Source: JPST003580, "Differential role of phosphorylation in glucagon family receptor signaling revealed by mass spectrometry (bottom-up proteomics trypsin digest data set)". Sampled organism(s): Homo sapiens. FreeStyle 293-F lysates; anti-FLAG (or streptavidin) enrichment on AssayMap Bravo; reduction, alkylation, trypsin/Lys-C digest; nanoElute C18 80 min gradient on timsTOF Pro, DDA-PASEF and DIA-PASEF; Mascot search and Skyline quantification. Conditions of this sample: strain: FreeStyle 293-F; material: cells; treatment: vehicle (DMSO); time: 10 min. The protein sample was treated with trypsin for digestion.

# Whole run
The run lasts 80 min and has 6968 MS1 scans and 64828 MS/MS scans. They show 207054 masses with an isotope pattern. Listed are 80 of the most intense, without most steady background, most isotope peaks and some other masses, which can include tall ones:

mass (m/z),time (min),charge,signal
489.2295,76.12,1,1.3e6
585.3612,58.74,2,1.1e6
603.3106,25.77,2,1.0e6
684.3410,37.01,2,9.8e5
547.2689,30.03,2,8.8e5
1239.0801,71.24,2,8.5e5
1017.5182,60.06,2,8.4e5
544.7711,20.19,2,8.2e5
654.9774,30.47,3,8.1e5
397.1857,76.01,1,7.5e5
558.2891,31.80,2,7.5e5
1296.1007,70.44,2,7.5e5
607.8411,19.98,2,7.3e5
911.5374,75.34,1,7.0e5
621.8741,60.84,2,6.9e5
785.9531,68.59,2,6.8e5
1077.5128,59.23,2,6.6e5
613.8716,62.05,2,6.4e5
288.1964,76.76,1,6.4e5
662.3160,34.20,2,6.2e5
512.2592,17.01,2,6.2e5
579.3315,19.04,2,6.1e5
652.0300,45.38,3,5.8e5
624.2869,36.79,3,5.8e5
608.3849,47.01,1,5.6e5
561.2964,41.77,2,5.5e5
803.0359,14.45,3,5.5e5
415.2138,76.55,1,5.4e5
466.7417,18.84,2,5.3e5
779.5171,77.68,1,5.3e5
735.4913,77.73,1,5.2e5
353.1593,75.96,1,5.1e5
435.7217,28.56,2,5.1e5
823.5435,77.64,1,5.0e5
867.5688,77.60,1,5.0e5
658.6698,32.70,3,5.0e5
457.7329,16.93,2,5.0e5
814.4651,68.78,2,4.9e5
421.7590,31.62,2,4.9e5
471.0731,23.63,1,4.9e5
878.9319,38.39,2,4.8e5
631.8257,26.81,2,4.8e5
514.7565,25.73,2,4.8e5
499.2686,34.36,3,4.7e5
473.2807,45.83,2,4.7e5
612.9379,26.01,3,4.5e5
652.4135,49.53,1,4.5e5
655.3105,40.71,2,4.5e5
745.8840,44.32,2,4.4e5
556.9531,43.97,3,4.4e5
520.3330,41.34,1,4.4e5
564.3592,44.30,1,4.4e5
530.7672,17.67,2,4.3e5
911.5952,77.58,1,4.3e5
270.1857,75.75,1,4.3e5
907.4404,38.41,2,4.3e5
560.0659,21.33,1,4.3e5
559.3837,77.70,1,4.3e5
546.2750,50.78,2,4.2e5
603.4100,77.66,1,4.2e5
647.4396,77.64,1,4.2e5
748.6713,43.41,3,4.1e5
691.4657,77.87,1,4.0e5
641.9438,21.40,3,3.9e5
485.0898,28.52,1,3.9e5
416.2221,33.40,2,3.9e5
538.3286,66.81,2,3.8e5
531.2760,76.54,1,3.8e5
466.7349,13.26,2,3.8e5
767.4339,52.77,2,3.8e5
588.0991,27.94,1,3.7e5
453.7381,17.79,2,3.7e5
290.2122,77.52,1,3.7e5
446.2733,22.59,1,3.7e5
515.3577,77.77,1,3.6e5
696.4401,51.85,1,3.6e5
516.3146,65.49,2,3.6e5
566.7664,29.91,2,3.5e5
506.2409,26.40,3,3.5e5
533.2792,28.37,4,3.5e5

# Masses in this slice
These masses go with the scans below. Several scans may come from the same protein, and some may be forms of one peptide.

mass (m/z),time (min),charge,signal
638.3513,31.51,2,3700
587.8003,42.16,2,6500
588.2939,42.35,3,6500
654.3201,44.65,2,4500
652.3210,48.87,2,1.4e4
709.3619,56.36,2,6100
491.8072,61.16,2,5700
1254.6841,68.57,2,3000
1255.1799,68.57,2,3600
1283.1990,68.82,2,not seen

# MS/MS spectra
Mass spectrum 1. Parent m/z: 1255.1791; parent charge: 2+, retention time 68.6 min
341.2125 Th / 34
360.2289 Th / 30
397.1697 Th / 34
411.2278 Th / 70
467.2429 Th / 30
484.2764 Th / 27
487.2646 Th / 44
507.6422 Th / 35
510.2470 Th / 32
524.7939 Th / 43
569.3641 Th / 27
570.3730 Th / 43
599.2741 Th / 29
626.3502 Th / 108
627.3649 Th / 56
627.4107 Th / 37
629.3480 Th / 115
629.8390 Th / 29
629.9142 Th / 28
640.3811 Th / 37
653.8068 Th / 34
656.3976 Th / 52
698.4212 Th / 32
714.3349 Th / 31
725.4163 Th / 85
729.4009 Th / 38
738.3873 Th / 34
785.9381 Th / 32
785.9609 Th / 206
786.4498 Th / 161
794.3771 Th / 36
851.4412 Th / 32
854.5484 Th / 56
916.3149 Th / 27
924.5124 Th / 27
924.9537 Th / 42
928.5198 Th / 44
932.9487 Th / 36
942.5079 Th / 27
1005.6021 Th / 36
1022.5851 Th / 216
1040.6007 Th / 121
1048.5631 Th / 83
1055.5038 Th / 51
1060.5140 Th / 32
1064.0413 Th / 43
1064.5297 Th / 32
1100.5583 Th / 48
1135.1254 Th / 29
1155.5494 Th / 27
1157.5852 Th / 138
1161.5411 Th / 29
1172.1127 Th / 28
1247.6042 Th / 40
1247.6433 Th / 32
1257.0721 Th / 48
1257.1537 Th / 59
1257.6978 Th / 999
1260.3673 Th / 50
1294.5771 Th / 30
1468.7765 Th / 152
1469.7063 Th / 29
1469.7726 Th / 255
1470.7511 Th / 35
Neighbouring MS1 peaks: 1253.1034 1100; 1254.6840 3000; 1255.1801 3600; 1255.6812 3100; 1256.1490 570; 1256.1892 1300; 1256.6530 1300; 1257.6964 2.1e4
Fragment assignments: 411.2278 is y3, 1100.5583 is y9, 1157.5852 is y10, 1468.7765 is y13, 341.2125 is b3, 626.3502 is b6, 725.4163 is b7, 1040.6007 is b10, 510.2470 is b5-17, 1022.5851 is b10-18, 1469.7726 is y13 M+1
Proposed peptides:
  LQVGEVVTTIPTIGFNVETVTYK at M+1, 35%
  none of these, 65%
From: ADP-ribosylation factor-like protein 1 (ARL1, P40616), if the peptide is right

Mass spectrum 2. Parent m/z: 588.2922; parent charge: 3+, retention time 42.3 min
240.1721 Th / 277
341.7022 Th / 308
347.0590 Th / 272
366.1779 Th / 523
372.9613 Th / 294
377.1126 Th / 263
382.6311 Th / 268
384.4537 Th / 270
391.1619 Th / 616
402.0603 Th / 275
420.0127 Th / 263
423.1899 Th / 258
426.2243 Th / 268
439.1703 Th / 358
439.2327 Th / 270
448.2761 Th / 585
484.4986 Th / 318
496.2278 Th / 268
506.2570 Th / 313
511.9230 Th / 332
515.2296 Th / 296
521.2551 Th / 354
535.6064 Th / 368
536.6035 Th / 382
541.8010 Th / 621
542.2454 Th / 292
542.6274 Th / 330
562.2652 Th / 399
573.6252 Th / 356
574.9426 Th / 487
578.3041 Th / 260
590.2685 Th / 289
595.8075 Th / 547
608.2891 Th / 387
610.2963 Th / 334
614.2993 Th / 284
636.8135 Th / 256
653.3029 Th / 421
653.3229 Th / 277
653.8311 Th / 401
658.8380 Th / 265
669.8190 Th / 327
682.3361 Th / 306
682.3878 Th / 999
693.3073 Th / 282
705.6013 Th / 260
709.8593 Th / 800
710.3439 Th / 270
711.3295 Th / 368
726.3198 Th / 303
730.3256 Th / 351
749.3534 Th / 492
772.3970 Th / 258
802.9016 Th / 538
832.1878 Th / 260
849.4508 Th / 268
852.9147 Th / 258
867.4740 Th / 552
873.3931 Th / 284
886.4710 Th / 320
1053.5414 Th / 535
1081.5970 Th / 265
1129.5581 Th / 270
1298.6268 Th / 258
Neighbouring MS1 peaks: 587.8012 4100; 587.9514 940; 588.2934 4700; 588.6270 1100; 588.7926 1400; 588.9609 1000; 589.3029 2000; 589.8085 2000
Fragment assignments: 448.2761 is y4, 682.3878 is y6, 341.7022 is y6(2+), 867.4740 is y8, 1053.5414 is y9, 595.8075 is y10(2+), 653.3229 is y11(2+), 709.8593 is y12(2+), 802.9016 is y13(2+), 535.6064 is y13(3+), 849.4508 is y8-18, 693.3073 is b12-17(2+), 366.1779 is int. LDH, 439.1703 is int. DHW, 439.2327 is int. HSTI
Proposed peptides:
  TGWLDHWGQPHSTIK, 99%
From: Beta-galactosidase (GLB1, P16278)

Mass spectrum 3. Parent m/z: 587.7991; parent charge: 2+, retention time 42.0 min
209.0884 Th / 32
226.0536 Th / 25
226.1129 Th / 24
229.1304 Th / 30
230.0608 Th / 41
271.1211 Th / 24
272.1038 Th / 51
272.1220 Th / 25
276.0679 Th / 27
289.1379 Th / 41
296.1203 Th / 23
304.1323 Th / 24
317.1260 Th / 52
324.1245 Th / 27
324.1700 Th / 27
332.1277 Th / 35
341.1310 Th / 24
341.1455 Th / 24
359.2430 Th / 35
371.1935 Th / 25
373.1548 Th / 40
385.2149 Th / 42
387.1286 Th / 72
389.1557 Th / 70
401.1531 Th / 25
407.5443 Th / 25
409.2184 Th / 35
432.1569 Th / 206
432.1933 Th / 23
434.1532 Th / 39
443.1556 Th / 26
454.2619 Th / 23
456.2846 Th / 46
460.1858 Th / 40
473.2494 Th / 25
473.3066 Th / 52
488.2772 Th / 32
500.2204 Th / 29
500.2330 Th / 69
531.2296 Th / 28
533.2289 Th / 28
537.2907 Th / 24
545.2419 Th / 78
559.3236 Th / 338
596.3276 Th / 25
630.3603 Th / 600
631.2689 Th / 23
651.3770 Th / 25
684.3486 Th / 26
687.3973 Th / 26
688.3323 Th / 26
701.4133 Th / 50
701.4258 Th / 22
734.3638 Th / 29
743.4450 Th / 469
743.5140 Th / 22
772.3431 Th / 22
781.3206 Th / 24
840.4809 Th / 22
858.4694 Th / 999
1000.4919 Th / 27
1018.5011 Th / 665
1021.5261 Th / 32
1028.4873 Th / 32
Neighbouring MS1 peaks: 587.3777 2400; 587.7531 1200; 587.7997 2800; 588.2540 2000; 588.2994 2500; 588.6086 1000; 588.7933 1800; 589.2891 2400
Fragment assignments: 359.2430 is y3, 488.2772 is y4, 559.3236 is y5, 630.3603 is y6, 743.4450 is y7, 858.4694 is y8, 1018.5011 is y9, 317.1260 is b2, 432.1569 is b3, 545.2419 is b4, 1000.4919 is b9, 229.1304 is y2-17, 289.1379 is a2, 276.0679 is int. C[Carbamidomethyl]D, 371.1935 is int. DIAA, 460.1858 is int. C[Carbamidomethyl]DIA
Proposed peptides:
  [Carbamidomethyl]-VC[Carbamidomethyl]DIAAELAR, 85%
  none of these, 15%
From: Importin-5 (IPO5, O00410)

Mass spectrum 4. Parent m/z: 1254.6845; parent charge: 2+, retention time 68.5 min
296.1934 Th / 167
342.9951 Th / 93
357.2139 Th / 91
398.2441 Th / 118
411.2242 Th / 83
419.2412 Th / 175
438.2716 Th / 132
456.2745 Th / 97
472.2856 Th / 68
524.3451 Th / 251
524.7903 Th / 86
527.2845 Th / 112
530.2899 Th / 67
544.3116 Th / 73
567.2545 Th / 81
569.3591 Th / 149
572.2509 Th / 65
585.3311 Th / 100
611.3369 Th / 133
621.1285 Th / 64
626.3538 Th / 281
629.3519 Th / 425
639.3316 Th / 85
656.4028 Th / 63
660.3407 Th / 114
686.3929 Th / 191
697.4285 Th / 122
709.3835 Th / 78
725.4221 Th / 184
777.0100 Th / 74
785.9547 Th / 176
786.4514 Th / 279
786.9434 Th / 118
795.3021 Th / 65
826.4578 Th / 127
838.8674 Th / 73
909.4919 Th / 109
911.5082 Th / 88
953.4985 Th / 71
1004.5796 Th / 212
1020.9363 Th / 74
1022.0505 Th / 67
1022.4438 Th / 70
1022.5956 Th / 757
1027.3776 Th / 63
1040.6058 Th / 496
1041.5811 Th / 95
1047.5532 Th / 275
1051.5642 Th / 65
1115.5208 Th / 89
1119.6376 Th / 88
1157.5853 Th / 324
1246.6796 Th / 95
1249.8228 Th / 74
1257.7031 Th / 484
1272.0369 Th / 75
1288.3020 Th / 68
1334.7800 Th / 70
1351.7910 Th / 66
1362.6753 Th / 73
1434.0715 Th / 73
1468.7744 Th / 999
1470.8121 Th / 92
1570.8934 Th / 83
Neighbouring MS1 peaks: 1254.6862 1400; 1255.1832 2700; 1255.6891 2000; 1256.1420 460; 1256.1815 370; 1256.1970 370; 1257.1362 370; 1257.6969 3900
Fragment assignments: 411.2242 is y3, 611.3369 is y5, 953.4985 is y8, 1157.5853 is y10, 1468.7744 is y13, 398.2441 is b4, 527.2845 is b5, 626.3538 is b6, 725.4221 is b7, 1040.6058 is b10, 1351.7910 is b13, 1047.5532 is y19-17(2+), 1022.5956 is b10-18, 1119.6376 is b11-18, 1334.7800 is b13-17, 697.4285 is a7
Proposed peptides:
  LQVGEVVTTIPTIGFNVETVTYK, 90%
From: ADP-ribosylation factor-like protein 1 (ARL1, P40616)

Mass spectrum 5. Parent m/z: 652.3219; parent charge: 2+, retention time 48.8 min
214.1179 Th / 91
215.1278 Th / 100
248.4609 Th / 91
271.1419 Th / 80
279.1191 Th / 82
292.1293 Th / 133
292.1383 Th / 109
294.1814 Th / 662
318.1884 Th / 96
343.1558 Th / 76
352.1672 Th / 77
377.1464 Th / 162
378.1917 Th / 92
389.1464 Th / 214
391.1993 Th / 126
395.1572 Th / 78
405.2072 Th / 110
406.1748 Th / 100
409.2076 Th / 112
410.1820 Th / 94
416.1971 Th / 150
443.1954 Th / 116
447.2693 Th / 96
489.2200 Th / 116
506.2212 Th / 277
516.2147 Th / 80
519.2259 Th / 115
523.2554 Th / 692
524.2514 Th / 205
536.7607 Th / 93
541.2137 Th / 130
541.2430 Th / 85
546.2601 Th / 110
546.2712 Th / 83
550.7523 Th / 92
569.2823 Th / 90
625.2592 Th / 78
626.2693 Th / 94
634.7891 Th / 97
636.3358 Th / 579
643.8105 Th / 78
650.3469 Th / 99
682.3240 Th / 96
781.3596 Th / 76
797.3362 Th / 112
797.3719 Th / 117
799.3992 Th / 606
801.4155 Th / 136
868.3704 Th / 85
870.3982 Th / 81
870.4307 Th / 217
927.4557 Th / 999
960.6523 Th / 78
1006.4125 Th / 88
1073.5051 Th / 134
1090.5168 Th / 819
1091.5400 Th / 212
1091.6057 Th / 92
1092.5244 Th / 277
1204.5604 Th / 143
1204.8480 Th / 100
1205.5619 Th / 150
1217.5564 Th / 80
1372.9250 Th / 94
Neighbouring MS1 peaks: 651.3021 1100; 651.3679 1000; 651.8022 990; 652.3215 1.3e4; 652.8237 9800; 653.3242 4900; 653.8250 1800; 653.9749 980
Fragment assignments: 294.1814 is y2, 409.2076 is y3, 523.2554 is y4, 636.3358 is y5, 799.3992 is y6, 870.4307 is y7, 927.4557 is y8, 1090.5168 is y9, 1204.5604 is y10, 214.1179 is b2, 391.1993 is y3-18, 506.2212 is y4-17, 1073.5051 is y9-17, 536.7607 is y9-18(2+), 416.1971 is b4-18, 643.8105 is prec-17(2+), 292.1293 is int. YGA, 377.1464 is int. NDF, 406.1748 is int. NYGA, 1205.5619 is y10 M+1
Proposed peptides:
  VNYGAYINDFK, 99%
From: Beta-galactosidase (GLB1, P16278)

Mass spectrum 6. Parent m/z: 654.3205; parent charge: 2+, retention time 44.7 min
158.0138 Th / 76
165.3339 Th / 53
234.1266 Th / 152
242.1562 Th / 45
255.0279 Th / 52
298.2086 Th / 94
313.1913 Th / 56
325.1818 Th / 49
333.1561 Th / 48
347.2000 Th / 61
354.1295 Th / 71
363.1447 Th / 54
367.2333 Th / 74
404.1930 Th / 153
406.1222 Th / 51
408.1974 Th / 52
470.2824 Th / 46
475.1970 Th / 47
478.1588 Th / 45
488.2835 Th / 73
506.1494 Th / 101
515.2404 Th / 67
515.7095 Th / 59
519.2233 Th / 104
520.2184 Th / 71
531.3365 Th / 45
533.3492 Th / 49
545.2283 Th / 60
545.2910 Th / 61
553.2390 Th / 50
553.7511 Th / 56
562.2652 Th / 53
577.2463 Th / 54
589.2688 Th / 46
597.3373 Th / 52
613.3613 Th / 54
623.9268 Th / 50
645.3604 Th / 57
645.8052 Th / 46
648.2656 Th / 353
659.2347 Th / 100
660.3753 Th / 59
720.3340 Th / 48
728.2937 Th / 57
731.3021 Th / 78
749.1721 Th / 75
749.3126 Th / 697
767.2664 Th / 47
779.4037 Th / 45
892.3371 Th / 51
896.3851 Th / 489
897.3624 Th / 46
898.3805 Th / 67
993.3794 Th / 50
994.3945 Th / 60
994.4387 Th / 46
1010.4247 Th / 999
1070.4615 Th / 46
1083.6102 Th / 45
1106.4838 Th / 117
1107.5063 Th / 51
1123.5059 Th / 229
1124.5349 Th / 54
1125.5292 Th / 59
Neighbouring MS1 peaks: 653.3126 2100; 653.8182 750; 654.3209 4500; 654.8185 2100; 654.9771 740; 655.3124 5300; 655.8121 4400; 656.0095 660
Fragment assignments: 404.1930 is y3, 519.2233 is y4, 648.2656 is y5, 749.3126 is y6, 896.3851 is y7, 1010.4247 is y8, 1123.5059 is y9, 562.2652 is y9(2+), 298.2086 is b3, 660.3753 is b6, 731.3021 is y6-18, 993.3794 is y8-17, 1106.4838 is y9-17, 553.7511 is y9-17(2+), 645.8052 is prec-17(2+), 488.2835 is int. LINF
Proposed peptides:
  ALINFTEDC[Carbamidomethyl]PK, 99%
From: Importin-5 (IPO5, O00410)

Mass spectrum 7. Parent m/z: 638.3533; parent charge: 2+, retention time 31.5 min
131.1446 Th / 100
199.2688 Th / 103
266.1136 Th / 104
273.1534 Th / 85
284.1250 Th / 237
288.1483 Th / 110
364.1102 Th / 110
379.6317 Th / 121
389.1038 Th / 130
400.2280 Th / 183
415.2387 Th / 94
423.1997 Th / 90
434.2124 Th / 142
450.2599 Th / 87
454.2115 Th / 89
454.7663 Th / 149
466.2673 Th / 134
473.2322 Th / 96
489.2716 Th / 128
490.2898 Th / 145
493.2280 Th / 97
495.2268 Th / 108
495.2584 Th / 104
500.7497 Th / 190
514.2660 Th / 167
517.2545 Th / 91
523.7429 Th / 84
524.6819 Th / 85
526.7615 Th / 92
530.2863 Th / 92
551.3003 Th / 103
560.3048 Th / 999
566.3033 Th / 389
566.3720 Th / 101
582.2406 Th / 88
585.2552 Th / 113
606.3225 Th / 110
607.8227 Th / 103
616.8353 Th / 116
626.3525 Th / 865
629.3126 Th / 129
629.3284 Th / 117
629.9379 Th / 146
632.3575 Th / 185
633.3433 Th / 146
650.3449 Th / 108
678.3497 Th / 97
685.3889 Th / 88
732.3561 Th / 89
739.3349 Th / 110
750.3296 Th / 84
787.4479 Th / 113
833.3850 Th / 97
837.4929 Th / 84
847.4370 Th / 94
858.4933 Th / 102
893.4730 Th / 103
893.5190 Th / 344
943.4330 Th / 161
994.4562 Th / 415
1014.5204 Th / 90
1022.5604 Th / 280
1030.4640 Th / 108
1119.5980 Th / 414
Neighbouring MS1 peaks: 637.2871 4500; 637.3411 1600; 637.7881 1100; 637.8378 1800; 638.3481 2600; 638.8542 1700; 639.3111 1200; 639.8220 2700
Fragment assignments: 626.3525 is y6, 893.5190 is y9, 1022.5604 is y10, 1119.5980 is y11, 560.3048 is y11(2+), 650.3449 is b6, 551.3003 is y11-18(2+), 1014.5204 is b10-18, 266.1136 is int. PEG-18, 284.1250 is int. PEG
Proposed peptides:
  [Carbamidomethyl]-VPEGPIPPSTPK, 35%
  none of these, 65%
From: Beta-galactosidase (GLB1, P16278), if the peptide is right

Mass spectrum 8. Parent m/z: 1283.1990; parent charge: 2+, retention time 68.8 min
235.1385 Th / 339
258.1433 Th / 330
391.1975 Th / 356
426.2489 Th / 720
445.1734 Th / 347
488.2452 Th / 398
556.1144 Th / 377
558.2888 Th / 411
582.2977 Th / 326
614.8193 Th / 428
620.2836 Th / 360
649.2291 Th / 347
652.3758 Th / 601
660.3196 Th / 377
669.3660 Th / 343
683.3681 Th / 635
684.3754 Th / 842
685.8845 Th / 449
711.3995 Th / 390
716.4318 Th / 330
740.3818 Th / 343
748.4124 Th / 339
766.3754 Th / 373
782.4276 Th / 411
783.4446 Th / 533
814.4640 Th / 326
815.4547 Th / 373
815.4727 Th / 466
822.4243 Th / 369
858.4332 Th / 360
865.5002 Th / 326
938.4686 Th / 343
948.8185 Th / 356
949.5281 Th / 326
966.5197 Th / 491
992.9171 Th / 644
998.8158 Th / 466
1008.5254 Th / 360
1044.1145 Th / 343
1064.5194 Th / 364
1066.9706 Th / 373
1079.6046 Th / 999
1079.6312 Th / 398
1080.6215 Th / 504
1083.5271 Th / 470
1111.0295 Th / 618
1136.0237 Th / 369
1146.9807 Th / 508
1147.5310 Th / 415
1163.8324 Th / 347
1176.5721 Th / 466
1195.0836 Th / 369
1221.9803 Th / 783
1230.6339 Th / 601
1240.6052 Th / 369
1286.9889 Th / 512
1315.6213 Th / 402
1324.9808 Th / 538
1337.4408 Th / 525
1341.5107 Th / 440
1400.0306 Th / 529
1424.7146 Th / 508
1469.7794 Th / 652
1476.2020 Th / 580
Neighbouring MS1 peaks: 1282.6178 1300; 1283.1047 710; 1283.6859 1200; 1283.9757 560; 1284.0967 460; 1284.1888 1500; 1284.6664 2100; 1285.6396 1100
Fragment assignments: 740.3818 is y6, 683.3681 is b6, 782.4276 is b7, 822.4243 is y7-17, 1083.5271 is y9-17, 966.5197 is b9-18, 1079.6046 is b10-18
Proposed peptides:
  [Carbamidomethyl]-LQVGEVVTTIPTIGFNVETVTYK, 35%
  RHEPRFPELAALADPHAQLLQR, 10%
  none of these, 55%
From: ADP-ribosylation factor-like protein 1 (ARL1, P40616), if the peptide is right

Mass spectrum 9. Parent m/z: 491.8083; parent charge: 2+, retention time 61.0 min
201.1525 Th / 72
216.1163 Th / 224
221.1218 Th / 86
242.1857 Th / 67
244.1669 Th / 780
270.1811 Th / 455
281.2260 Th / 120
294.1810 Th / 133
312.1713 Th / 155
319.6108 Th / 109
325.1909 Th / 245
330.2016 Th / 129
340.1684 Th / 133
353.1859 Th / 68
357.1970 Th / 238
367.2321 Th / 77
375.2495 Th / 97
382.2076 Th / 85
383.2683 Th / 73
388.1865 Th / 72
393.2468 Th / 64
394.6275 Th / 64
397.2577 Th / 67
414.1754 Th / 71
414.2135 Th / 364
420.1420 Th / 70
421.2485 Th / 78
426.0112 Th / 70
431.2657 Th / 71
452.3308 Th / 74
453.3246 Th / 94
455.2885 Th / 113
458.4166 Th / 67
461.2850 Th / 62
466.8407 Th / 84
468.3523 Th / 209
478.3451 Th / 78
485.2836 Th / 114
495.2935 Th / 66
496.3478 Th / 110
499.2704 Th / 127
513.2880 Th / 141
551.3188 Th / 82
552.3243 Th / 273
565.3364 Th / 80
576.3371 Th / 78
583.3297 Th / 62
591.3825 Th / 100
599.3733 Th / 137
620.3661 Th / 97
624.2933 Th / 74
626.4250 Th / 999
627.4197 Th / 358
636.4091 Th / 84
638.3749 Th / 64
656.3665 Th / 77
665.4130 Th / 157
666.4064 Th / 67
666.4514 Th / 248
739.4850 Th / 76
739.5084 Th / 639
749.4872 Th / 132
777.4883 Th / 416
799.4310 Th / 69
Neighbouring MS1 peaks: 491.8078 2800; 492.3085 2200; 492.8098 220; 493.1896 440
Fragment assignments: 244.1669 is y2, 626.4250 is y6, 739.5084 is y7, 357.1970 is b2, 414.2135 is b3, 513.2880 is b4, 216.1163 is a1, 270.1811 is int. LGV, 383.2683 is int. LGVL
Proposed peptides:
  [Carbamidomethyl]-WLGVLLPK, 90%
From: Beta-galactosidase (GLB1, P16278)

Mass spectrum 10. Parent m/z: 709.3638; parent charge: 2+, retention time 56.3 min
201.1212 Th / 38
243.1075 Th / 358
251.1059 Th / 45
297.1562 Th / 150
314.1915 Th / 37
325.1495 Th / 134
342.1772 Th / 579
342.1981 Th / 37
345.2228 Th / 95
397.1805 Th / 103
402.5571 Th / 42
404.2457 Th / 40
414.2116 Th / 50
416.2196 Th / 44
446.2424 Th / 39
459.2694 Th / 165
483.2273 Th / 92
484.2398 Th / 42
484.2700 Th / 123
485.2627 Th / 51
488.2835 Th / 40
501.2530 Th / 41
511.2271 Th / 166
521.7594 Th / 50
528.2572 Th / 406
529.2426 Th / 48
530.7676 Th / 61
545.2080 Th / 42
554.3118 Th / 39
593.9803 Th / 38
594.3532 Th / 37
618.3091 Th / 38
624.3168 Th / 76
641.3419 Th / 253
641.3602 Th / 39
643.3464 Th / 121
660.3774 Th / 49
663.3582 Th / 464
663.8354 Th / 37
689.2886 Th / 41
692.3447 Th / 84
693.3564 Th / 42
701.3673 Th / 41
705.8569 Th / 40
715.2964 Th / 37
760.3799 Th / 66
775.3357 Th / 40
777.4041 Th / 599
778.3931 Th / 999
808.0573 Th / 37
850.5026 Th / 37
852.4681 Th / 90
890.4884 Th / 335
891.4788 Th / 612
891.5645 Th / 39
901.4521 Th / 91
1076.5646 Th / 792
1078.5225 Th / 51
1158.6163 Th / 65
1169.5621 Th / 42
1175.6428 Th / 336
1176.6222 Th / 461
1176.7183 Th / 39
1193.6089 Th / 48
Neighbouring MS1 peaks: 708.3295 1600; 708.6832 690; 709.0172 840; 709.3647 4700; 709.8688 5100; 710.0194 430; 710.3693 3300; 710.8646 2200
Fragment assignments: 345.2228 is y3, 459.2694 is y4, 663.3582 is y6, 777.4041 is y7, 890.4884 is y8, 1076.5646 is y9, 1175.6428 is y10, 243.1075 is b2, 342.1772 is b3, 528.2572 is b4, 641.3419 is b5, 760.3799 is y7-17, 1158.6163 is y10-17, 325.1495 is b3-17, 511.2271 is b4-17, 624.3168 is b5-17, 1169.5621 is b10-17, 414.2116 is int. QVW
Proposed peptides:
  [Carbamidomethyl]-GQVWINGFNLGR, 35%
  none of these, 65%
From: Beta-galactosidase (GLB1, P16278) (or a close relative), if the peptide is right

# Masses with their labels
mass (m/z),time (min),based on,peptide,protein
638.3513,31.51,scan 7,[Carbamidomethyl]-VPEGPIPPSTPK (only a guess),"GLB1, if the peptide is right"
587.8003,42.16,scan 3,[Carbamidomethyl]-VC[Carbamidomethyl]DIAAELAR,IPO5
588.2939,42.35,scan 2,TGWLDHWGQPHSTIK,GLB1
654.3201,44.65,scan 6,ALINFTEDC[Carbamidomethyl]PK,IPO5
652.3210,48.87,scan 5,VNYGAYINDFK,GLB1
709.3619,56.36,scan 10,[Carbamidomethyl]-GQVWINGFNLGR (only a guess),"GLB1 (or a close relative), if the peptide is right"
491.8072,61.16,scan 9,[Carbamidomethyl]-WLGVLLPK,GLB1
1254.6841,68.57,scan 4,LQVGEVVTTIPTIGFNVETVTYK,ARL1
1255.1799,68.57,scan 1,LQVGEVVTTIPTIGFNVETVTYK at M+1 (only a guess),"ARL1, if the peptide is right"
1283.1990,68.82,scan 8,[Carbamidomethyl]-LQVGEVVTTIPTIGFNVETVTYK (only a guess),"ARL1, if the peptide is right"

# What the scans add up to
- Scans 2, 5 and 9: 3 peptides of Beta-galactosidase (GLB1, P16278). These scans cover residues 161-168, 271-285 and 483-493 of its 677 residues. Scans 7 and 10 may belong here too.
- Scans 3 and 6: 2 peptides of Importin-5 (IPO5, O00410). These scans cover residues 109-118 and 465-475 of its 1097 residues.